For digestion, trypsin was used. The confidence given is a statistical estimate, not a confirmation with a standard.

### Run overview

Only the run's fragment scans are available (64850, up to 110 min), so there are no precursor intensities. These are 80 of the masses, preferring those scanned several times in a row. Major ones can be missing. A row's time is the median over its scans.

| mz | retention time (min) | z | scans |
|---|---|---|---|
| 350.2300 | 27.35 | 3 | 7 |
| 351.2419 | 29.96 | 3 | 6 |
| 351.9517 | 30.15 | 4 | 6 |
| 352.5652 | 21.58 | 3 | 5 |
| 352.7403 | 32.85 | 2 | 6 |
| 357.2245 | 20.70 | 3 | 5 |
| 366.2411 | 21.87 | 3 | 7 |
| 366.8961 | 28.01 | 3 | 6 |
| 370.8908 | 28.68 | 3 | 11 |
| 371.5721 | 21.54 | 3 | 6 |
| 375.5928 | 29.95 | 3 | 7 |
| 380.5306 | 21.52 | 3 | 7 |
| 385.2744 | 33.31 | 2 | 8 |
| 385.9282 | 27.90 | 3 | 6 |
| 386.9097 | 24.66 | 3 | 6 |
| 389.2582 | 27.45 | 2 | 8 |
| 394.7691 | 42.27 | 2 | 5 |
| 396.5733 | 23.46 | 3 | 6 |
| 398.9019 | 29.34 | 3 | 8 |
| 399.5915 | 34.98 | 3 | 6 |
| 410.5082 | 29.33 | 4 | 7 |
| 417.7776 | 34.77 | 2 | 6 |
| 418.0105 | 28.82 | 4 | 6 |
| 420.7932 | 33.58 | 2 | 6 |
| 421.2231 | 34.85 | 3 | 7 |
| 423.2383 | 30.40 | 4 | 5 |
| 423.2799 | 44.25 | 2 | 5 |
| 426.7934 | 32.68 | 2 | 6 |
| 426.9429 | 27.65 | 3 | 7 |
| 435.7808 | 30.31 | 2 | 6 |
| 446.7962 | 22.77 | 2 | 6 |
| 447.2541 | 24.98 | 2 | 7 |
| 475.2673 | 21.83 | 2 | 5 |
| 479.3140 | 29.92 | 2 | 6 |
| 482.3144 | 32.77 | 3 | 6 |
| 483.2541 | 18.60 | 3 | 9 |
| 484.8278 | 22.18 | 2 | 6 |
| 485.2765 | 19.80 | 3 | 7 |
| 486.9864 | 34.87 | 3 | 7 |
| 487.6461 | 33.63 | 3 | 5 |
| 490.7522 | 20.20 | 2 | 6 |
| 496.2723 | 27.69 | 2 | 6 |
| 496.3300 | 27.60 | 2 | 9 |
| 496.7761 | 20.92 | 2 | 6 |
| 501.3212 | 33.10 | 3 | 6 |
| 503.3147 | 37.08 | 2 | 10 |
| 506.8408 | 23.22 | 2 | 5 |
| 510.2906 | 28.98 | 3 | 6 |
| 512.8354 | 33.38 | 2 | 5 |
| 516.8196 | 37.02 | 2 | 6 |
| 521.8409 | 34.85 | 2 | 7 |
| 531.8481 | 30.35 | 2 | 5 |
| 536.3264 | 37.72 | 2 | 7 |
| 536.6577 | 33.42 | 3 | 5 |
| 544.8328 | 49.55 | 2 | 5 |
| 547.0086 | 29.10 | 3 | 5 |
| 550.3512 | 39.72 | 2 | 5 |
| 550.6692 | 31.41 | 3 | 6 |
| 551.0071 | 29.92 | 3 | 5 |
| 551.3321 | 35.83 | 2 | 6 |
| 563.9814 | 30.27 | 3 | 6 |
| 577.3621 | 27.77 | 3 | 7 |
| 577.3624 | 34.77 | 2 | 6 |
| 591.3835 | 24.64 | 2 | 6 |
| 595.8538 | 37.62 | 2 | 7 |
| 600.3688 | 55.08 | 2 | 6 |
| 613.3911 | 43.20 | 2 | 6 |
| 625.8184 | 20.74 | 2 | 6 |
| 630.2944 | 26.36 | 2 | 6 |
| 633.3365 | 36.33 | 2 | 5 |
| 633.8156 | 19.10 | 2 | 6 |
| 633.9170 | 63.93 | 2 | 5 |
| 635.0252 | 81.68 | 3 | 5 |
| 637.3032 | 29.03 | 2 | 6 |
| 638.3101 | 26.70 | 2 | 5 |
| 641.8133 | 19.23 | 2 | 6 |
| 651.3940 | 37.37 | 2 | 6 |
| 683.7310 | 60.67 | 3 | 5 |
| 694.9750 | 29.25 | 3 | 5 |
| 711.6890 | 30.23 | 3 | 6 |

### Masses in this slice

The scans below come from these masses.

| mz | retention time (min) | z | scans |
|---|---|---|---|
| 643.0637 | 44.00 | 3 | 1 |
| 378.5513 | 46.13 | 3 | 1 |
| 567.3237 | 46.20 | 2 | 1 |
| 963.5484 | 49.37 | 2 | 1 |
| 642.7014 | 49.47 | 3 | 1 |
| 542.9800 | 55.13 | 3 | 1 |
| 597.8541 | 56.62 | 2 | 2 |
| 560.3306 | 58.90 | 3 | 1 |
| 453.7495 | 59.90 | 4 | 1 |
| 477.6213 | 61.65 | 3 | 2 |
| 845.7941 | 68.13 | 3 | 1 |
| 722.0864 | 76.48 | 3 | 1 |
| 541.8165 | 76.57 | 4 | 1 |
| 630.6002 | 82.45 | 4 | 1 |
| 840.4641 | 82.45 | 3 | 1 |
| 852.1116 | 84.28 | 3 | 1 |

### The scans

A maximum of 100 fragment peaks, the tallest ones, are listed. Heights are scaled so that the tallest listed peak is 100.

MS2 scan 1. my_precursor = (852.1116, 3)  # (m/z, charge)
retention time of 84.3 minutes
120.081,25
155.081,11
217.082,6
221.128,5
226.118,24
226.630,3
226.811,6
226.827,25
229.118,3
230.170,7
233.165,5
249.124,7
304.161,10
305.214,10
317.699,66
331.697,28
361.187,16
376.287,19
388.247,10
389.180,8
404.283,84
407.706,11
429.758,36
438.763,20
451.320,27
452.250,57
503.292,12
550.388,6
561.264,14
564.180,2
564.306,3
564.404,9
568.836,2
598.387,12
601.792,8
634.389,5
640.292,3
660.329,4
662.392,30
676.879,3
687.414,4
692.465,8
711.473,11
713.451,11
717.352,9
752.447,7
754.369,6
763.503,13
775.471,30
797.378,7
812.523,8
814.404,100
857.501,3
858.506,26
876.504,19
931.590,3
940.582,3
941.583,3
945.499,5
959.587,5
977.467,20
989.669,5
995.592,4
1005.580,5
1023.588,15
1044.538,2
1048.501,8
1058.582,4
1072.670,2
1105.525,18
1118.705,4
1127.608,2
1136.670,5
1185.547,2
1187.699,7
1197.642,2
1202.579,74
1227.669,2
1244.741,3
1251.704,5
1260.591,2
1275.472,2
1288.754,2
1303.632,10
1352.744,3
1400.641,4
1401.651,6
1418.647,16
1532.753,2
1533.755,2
Assignment: [+304.2071]-M[+15.9949]PIITFIDTPGAYPGVGAEER (0.99)
Matched peaks: 814.404 = y8+; 1202.579 = y12+; 452.250 = b1+; 662.392 = b3+; 775.471 = b4+; 858.506 = b5-H2O+; 120.081 = imm. F; 226.118 = internal PGA; 977.467 = y9+; 1105.525 = y11+; 1418.647 = y14+; 1023.588 = b6+; 561.264 = y5+; 598.387 = b3-CH4SO+; 711.473 = b4-CH4SO+; 155.081 = internal PG; 407.706 = y8++; 304.161 = y2+; 1303.632 = y13+; 305.214 = tag ion; 717.352 = y7+; 389.180 = internal PGAY; 601.792 = y12++; 1048.501 = y10+; 812.523 = b5-CH4SO+; 249.124 = internal TF; 797.378 = y8-NH3+; 1187.699 = b8-CH4SO+; 217.082 = internal DT; 1401.651 = y14-H2O+ M+1; 1136.670 = b7+; 634.389 = a3+; 1005.580 = b6-H2O+; 959.587 = b6-CH4SO+; 1251.704 = b8+; 221.128 = internal TF-CO; 1400.641 = y14-H2O+; 995.592 = a6+; 660.329 = y6+; 1352.744 = b9+; 229.118 = internal ID; 1185.547 = y12-NH3+; 1288.754 = b9-CH4SO+; 1072.670 = b7-CH4SO+

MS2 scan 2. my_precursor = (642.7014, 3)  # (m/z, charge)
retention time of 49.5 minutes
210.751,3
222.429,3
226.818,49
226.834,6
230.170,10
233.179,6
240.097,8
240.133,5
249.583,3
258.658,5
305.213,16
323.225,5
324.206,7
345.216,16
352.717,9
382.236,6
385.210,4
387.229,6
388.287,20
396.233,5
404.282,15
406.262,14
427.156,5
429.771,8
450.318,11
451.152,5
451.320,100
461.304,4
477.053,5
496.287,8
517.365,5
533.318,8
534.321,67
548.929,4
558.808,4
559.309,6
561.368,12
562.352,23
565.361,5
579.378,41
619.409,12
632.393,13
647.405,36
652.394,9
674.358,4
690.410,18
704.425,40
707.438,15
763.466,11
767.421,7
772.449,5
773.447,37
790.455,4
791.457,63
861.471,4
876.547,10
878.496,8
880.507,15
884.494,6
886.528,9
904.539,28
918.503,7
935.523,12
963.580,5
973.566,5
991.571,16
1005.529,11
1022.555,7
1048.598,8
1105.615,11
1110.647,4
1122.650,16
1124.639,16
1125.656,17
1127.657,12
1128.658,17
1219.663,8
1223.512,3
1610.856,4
Assignment: [+304.2071]-TQIGSLSGGNQQK[+304.2071] (0.99)
Matched peaks: 451.320 = y1+; 534.321 = b2+; 791.457 = b5+; 579.378 = y2+; 704.425 = b4+; 773.447 = b5-H2O+; 647.405 = b3+; 904.539 = b6+; 562.352 = y2-NH3+; 690.410 = y3-NH3+; 305.213 = tag ion; 991.571 = b7+; 707.438 = y3+; 406.262 = b1+; 561.368 = y2-H2O+; 619.409 = a3+; 935.523 = y6+; 1105.615 = b9+; 1005.529 = y7-NH3+; 763.466 = a5+; 876.547 = a6+; 886.528 = b6-H2O+; 878.496 = y5+; 1219.663 = b10+; 1048.598 = b8+; 918.503 = y6-NH3+; 1022.555 = y7+; 963.580 = a7+; 973.566 = b7-H2O+; 861.471 = y5-NH3+

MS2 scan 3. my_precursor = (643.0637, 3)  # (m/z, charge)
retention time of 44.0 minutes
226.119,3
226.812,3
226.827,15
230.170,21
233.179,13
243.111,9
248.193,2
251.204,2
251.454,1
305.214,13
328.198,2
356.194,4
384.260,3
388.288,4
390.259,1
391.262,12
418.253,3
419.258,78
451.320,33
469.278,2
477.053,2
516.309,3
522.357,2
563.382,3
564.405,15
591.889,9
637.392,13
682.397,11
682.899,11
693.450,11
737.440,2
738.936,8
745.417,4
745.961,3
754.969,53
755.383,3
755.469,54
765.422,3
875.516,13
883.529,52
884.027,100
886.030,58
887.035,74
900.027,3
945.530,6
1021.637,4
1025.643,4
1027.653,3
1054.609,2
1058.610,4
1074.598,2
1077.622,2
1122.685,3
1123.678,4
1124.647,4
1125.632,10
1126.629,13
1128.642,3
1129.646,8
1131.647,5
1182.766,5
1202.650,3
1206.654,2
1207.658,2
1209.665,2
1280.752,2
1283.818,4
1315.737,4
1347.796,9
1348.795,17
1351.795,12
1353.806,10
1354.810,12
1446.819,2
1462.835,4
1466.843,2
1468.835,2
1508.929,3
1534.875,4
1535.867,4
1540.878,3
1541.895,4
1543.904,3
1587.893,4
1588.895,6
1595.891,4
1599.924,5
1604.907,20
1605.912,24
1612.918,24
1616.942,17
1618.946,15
Assignment: [+304.2071]-NPQTGK[+304.2071]EIK[+304.2071] (0.99)
Matched peaks: 419.258 = b1+; 755.469 = y8++ M+1; 754.969 = y8++; 451.320 = y1+; 564.405 = y2+; 305.214 = tag ion; 637.392 = prec-NH3+++; 391.262 = a1+; 693.450 = y3+; 682.899 = b7++ M+1; 682.397 = b7++; 591.889 = y5++; 738.936 = b8++; 945.530 = internal PQTGK[+304.2071]E; 1182.766 = y5+; 745.417 = b4+; 1283.818 = y6+; 563.382 = y4++; 1508.929 = y8+; 516.309 = b2+; 745.961 = y8-H2O++

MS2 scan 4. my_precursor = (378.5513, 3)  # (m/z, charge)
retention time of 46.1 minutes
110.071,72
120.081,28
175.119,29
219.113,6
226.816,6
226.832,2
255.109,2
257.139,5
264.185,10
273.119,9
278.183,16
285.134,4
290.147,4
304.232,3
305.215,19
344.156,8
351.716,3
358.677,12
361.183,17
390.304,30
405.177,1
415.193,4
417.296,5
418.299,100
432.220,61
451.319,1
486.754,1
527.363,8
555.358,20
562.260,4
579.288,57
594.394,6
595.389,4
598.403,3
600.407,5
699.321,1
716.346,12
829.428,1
Assignment: [+304.2071]-LHFAADR (0.99)
Matched peaks: 418.299 = b1+; 110.071 = imm. H; 432.220 = y4+; 579.288 = y5+; 390.304 = a1+; 175.119 = y1+; 120.081 = imm. F; 555.358 = b2+; 305.215 = tag ion; 361.183 = y3+; 278.183 = b2++; 716.346 = y6+; 358.677 = y6++; 273.119 = y2-NH3+; 527.363 = a2+; 344.156 = y3-NH3+; 219.113 = internal FA; 257.139 = internal HF-CO; 415.193 = y4-NH3+; 290.147 = y2+; 562.260 = y5-NH3+; 285.134 = internal HF; 351.716 = b3++; 405.177 = internal FAAD; 699.321 = y6-NH3+

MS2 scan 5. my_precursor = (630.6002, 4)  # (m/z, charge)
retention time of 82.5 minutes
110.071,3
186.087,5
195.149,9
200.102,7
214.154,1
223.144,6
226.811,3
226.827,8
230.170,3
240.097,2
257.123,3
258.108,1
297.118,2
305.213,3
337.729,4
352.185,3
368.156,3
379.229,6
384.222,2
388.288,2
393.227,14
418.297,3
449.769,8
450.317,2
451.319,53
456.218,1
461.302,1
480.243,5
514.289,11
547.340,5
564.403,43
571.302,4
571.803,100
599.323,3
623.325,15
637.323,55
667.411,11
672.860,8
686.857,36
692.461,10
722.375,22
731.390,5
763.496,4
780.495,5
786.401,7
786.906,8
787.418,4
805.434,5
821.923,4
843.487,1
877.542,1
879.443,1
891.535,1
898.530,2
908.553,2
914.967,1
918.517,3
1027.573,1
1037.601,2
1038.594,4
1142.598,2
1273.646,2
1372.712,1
Assignment: [+304.2071]-IETHLEDMVAQANAQLK[+304.2071] (0.99)
Matched peaks: 571.803 = b7++; 637.323 = b8++; 451.319 = y1+; 564.403 = y2+; 686.857 = b9++; 722.375 = b10++; 393.227 = b4++; 514.289 = b6++; 692.461 = y3+; 786.906 = b11++ M+1; 449.769 = b5++; 786.401 = b11++; 200.102 = internal AQ; 186.087 = internal AN; 547.340 = b2+; 821.923 = b12++; 763.496 = y4+; 305.213 = tag ion; 368.156 = internal ETH; 257.123 = internal ANA; 110.071 = imm. H; 418.297 = b1+; 384.222 = b4-H2O++; 898.530 = b5+; 1142.598 = b7+; 1273.646 = b8+; 1027.573 = b6+; 877.542 = y5+; 1372.712 = b9+

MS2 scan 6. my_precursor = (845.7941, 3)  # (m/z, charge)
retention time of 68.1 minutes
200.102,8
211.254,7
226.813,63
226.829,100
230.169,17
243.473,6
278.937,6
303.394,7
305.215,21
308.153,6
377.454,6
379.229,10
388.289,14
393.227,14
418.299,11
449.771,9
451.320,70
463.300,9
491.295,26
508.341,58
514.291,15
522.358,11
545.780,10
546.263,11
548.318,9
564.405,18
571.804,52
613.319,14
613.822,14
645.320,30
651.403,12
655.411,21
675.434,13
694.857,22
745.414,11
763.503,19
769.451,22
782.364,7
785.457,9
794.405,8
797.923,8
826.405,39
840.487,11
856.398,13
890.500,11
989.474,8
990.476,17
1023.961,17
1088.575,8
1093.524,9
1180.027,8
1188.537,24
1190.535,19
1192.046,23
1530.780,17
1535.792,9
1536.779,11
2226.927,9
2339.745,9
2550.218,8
Relative to scan 5, the neutral mass is about 15.99 Da heavier. Shared peaks include that scan's b1+, b4++, b5++, b6++, b7++, y1+, y2+ and y4+. Moved by the same mass, divided by the ion's charge: that scan's b8++ to 645.320, b9++ to 694.857, b11++ to 794.405.
Assignment: [+304.2071]-IETHLEDM[+15.9949]VAQANAQLK[+304.2071] (0.99)
Matched peaks: 451.320 = y1+; 571.804 = b7++; 645.320 = b8++; 694.857 = b9++; 305.215 = tag ion; 763.503 = y4+; 564.405 = y2+; 514.291 = b6++; 393.227 = b4++; 675.434 = y3-NH3+; 418.299 = b1+; 449.771 = b5++; 794.405 = b11++

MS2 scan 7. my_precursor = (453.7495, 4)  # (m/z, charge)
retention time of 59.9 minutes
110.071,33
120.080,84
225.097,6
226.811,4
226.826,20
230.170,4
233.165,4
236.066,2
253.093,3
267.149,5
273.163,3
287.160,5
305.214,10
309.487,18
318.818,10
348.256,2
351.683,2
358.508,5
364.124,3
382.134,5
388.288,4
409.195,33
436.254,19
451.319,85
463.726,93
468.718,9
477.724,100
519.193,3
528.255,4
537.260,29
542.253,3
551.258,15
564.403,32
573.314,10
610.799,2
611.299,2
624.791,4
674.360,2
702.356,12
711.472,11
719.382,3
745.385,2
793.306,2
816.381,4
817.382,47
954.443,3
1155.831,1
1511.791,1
Assignment: [+304.2071]-MHEDHFFIK[+304.2071] (0.99)
Matched peaks: 477.724 = b5++; 451.319 = y1+; 120.080 = imm. F; 817.382 = b4+; 110.071 = imm. H; 409.195 = b4++; 564.403 = y2+; 436.254 = b1+; 551.258 = b6++; 702.356 = b3+; 711.472 = y3+; 318.818 = b5+++; 305.214 = tag ion; 573.314 = b2+; 468.718 = b5-H2O++; 225.097 = internal DH-CO; 382.134 = internal HED; 287.160 = b2++; 624.791 = b7++; 253.093 = internal DH; 954.443 = b5+; 364.124 = internal HED-H2O; 542.253 = b6-H2O++; 519.193 = internal HEDH; 351.683 = b3++; 674.360 = a3+

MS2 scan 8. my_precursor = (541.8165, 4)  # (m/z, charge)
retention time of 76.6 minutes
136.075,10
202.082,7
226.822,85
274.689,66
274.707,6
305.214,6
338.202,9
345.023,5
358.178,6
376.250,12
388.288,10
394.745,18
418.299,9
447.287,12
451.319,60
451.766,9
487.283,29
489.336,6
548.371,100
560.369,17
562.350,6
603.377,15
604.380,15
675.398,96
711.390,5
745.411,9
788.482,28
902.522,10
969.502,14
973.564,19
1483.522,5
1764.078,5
Assignment: [+304.2071]-AALDINAISNSEIPK[+304.2071] (0.99)
Matched peaks: 548.371 = y2+; 675.398 = b4+; 274.689 = y2++; 451.319 = y1+; 487.283 = y6-H2O++; 788.482 = b5+; 973.564 = b7+; 560.369 = b3+; 447.287 = b2+; 376.250 = b1+; 902.522 = b6+; 202.082 = internal SN; 305.214 = tag ion

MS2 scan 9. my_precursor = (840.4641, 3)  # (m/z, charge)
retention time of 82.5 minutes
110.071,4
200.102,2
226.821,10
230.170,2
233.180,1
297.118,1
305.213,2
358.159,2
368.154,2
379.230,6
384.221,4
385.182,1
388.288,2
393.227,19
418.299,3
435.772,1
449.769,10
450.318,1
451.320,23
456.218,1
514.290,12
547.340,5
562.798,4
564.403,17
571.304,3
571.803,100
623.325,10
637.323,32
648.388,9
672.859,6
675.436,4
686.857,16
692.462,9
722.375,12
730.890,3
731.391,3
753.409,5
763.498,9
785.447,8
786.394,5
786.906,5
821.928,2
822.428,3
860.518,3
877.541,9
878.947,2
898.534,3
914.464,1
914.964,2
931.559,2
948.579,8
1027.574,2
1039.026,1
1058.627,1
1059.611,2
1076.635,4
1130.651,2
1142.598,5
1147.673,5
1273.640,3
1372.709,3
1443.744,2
The same neutral mass as scan 5, in a different charge state and at about the same time. Shared peaks include scan 5's b9++, b10++, b12++, y1+, y2+, y3+, y4+ and y5+.
Assignment: [+304.2071]-IETHLEDMVAQANAQLK[+304.2071] (0.99)
Matched peaks: 571.803 = b7++; 637.323 = b8++; 451.320 = y1+; 393.227 = b4++; 564.403 = y2+; 686.857 = b9++; 514.290 = b6++; 722.375 = b10++; 449.769 = b5++; 648.388 = b3+; 692.462 = y3+; 877.541 = y5+; 763.498 = y4+; 948.579 = y6+; 785.447 = b4+; 1147.673 = y8+; 547.340 = b2+; 1142.598 = b7+; 675.436 = y3-NH3+; 562.798 = b7-H2O++; 1076.635 = y7+; 110.071 = imm. H; 384.221 = b4-H2O++; 822.428 = b12++ M+1; 898.534 = b5+; 418.299 = b1+; 1273.640 = b8+; 1372.709 = b9+; 860.518 = y5-NH3+; 305.213 = tag ion; 1059.611 = y7-NH3+; 1130.651 = y8-NH3+; 821.928 = b12++; 200.102 = internal AQ; 914.964 = b14++ M+1; 368.154 = internal ETH; 878.947 = b13++; 931.559 = y6-NH3+; 358.159 = internal LED; 1443.744 = b10+; 1027.574 = b6+; 385.182 = internal AQAN; 914.464 = b14++

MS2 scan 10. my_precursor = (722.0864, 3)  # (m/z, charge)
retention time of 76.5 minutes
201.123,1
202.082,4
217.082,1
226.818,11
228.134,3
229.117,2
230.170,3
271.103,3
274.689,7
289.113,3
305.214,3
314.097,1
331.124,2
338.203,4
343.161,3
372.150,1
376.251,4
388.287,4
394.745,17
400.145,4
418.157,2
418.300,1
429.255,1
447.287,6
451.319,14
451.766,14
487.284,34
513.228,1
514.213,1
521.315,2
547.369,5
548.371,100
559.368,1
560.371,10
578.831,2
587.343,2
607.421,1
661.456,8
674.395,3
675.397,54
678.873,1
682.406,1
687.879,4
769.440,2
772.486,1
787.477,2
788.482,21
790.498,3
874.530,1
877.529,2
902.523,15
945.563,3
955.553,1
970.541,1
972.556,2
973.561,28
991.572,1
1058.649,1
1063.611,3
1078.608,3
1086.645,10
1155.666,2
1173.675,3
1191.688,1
Same neutral mass as scan 8, at another charge and at about the same time. The peaks in common include that scan's b3+, b4+, b5+, b6+, b7+, y1+, y2+ and y2++.
Assignment: [+304.2071]-AALDINAISNSEIPK[+304.2071] (0.99)
Matched peaks: 548.371 = y2+; 675.397 = b4+; 487.284 = y6-H2O++; 973.561 = b7+; 788.482 = b5+; 902.523 = b6+; 451.319 = y1+; 560.371 = b3+; 1086.645 = b8+; 661.456 = y3+; 274.689 = y2++; 447.287 = b2+; 376.251 = b1+; 202.082 = internal SN; 228.134 = internal IN; 305.214 = tag ion; 343.161 = internal DIN; 1078.608 = y7+; 790.498 = y4+; 289.113 = internal SNS; 271.103 = internal SNS-H2O; 945.563 = a7+; 1173.675 = b9+; 587.343 = y8-H2O++; 877.529 = y5+; 331.124 = internal NSE; 418.157 = internal SNSE; 229.117 = internal LD; 1155.666 = b9-H2O+; 874.530 = a6+; 991.572 = y6+; 201.123 = internal IS; 1058.649 = a8+; 217.082 = internal SE; 772.486 = y4-H2O+; 955.553 = b7-H2O+; 1191.688 = y8+

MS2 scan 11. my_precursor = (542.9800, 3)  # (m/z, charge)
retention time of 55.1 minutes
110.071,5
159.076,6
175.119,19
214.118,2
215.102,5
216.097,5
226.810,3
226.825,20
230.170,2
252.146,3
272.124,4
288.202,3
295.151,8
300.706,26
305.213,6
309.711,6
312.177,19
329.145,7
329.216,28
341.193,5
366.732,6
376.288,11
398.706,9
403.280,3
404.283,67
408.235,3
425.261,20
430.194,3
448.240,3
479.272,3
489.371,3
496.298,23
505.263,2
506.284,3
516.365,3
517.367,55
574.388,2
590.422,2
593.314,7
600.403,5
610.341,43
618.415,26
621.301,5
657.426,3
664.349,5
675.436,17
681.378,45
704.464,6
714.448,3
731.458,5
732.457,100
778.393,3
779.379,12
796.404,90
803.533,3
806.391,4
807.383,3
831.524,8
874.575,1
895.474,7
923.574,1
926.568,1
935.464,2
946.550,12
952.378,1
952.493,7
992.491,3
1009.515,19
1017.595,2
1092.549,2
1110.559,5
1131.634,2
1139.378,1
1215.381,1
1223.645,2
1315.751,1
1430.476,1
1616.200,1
Assignment: [+304.2071]-VLTGGVDANALHR (0.99)
Matched peaks: 732.457 = b5+; 796.404 = y7+; 404.283 = b1+; 517.367 = b2+; 681.378 = y6+; 610.341 = y5+; 618.415 = b3+; 496.298 = y4+; 425.261 = y3+; 312.177 = y2+; 175.119 = y1+; 1009.515 = y10+; 675.436 = b4+; 946.550 = b7+; 779.379 = y7-NH3+; 376.288 = a1+; 398.706 = y7++; 295.151 = y2-NH3+; 831.524 = b6+; 952.493 = y9+; 329.145 = internal GGVD; 895.474 = y8+; 593.314 = y5-NH3+; 305.213 = tag ion; 159.076 = internal TG; 704.464 = a5+; 215.102 = internal VD; 216.097 = internal TGG; 1110.559 = y11+; 341.193 = y6++; 110.071 = imm. H; 664.349 = y6-NH3+; 600.403 = b3-H2O+; 272.124 = internal GVD; 803.533 = a6+; 657.426 = b4-H2O+; 778.393 = y7-H2O+; 448.240 = y8++; 489.371 = a2+; 714.448 = b5-H2O+; 408.235 = y3-NH3+; 479.272 = y4-NH3+; 992.491 = y10-NH3+; 214.118 = internal GGV; 1017.595 = b8+; 1223.645 = y12+; 1131.634 = b9+; 1092.549 = y11-H2O+; 590.422 = a3+; 505.263 = y10++; 935.464 = y9-NH3+; 1315.751 = b11+

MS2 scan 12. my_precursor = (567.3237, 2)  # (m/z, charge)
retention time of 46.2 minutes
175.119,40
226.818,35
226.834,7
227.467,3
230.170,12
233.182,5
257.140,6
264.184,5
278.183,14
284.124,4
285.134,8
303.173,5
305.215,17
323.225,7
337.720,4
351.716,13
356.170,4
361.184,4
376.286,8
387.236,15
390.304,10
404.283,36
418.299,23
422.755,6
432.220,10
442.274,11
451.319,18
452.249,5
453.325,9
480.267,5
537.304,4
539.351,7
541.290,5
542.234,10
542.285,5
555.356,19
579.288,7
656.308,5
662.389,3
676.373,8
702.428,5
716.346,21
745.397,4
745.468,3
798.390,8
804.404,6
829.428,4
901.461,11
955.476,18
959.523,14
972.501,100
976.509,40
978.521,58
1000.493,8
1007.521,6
Same neutral mass as scan 4, in a different charge state and at about the same time. Shared peaks include scan 4's b1+, b2+, y1+, y3+, y4+, y5+ and y6+.
Assignment: [+304.2071]-LHFAADR (0.99)
Matched peaks: 175.119 = y1+; 418.299 = b1+; 716.346 = y6+; 555.356 = b2+; 305.215 = tag ion; 387.236 = b4++; 959.523 = b6+; 432.220 = y4+; 390.304 = a1+; 579.288 = y5+; 422.755 = b5++; 702.428 = b3+; 480.267 = b6++; 356.170 = internal HFA; 361.184 = y3+

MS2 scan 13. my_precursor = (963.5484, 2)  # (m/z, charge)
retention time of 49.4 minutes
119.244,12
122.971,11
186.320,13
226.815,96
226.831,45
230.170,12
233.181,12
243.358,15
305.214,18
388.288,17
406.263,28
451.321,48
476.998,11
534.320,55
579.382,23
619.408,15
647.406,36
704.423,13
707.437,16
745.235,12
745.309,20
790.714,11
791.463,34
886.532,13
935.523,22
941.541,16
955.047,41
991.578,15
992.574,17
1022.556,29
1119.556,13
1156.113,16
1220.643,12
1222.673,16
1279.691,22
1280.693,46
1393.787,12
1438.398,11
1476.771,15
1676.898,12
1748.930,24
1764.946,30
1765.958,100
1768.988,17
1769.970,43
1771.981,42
Same neutral mass as scan 2, at another charge and at about the same time. Recurring here: that scan's b4+, b5+, b7+, y1+, y2+, y3+, y6+ and y7+.
Assignment: [+304.2071]-TQIGSLSGGNQQK[+304.2071] (0.99)
Matched peaks: 534.320 = b2+; 451.321 = y1+; 955.047 = prec-NH3++; 647.406 = b3+; 791.463 = b5+; 1022.556 = y7+; 406.263 = b1+; 579.382 = y2+; 935.523 = y6+; 1279.691 = y10+; 305.214 = tag ion; 992.574 = b7+ M+1; 707.437 = y3+; 1222.673 = y9+; 619.408 = a3+; 991.578 = b7+; 886.532 = b6-H2O+; 704.423 = b4+

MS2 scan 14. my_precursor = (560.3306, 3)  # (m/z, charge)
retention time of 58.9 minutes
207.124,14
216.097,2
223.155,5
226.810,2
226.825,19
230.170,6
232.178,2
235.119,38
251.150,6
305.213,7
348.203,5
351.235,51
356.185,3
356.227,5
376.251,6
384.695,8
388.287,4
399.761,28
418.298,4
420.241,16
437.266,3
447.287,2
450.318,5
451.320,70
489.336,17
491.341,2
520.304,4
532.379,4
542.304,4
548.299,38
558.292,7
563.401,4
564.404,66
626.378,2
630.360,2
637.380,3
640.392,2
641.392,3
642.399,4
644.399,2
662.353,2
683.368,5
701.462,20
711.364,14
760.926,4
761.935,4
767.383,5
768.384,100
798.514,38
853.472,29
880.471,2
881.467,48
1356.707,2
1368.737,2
Assignment: [+304.2071]-DQYGIPHIK[+304.2071] (0.99)
Matched peaks: 768.384 = b4+; 451.320 = y1+; 564.404 = y2+; 351.235 = y3++; 881.467 = b5+; 235.119 = internal PH; 548.299 = b2+; 798.514 = y4+; 853.472 = a5+; 399.761 = y4++; 701.462 = y3+; 420.241 = b1+; 711.364 = b3+; 207.124 = internal PH-CO; 558.292 = b7++; 305.213 = tag ion; 251.150 = internal HI; 683.368 = a3+; 348.203 = internal IPH; 223.155 = internal HI-CO; 520.304 = a2+

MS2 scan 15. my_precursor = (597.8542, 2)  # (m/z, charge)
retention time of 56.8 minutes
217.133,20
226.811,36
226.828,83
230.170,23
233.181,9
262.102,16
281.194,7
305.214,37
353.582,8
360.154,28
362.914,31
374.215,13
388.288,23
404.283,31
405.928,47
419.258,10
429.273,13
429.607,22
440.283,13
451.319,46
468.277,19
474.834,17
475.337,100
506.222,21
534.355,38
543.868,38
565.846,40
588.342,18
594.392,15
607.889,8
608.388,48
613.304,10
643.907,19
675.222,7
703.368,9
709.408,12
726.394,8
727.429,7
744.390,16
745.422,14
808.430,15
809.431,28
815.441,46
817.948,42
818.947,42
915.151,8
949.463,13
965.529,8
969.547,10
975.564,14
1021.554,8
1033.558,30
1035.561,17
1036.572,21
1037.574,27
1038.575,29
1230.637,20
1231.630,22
Assignment: unassigned

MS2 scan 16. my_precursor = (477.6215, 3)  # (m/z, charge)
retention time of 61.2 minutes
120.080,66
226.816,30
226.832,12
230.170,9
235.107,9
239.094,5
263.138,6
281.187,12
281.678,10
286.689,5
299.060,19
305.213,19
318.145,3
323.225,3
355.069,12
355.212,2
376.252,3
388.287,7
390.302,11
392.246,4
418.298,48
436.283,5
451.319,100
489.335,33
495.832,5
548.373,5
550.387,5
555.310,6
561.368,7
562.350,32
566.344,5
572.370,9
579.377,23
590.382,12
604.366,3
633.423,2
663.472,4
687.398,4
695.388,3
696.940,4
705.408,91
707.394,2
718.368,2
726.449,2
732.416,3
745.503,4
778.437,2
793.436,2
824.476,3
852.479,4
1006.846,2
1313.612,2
Assignment: [+304.2071]-IATDFQK[+304.2071] (0.99)
Matched peaks: 451.319 = y1+; 705.408 = b4+; 120.080 = imm. F; 418.298 = b1+; 489.335 = b2+; 562.350 = y2-NH3+; 579.377 = y2+; 305.213 = tag ion; 590.382 = b3+; 390.302 = a1+; 281.678 = y2-NH3++; 572.370 = b3-H2O+; 561.368 = y2-H2O+; 852.479 = b5+; 687.398 = b4-H2O+; 726.449 = y3+; 355.212 = y3-NH3++

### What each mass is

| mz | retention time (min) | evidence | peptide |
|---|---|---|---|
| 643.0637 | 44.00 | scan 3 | [+304.2071]-NPQTGK[+304.2071]EIK[+304.2071] |
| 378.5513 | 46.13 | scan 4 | [+304.2071]-LHFAADR |
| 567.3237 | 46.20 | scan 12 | [+304.2071]-LHFAADR |
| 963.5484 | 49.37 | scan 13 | [+304.2071]-TQIGSLSGGNQQK[+304.2071] |
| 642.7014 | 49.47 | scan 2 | [+304.2071]-TQIGSLSGGNQQK[+304.2071] |
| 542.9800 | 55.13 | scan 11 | [+304.2071]-VLTGGVDANALHR |
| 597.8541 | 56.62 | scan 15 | not assigned |
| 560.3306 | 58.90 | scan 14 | [+304.2071]-DQYGIPHIK[+304.2071] |
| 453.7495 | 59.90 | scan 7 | [+304.2071]-MHEDHFFIK[+304.2071] |
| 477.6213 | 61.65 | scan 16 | [+304.2071]-IATDFQK[+304.2071] |
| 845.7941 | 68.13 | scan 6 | [+304.2071]-IETHLEDM[+15.9949]VAQANAQLK[+304.2071] |
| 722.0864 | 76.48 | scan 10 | [+304.2071]-AALDINAISNSEIPK[+304.2071] |
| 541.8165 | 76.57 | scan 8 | [+304.2071]-AALDINAISNSEIPK[+304.2071] |
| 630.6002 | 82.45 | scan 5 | [+304.2071]-IETHLEDMVAQANAQLK[+304.2071] |
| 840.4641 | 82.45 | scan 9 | [+304.2071]-IETHLEDMVAQANAQLK[+304.2071] |
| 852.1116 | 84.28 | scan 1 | [+304.2071]-M[+15.9949]PIITFIDTPGAYPGVGAEER |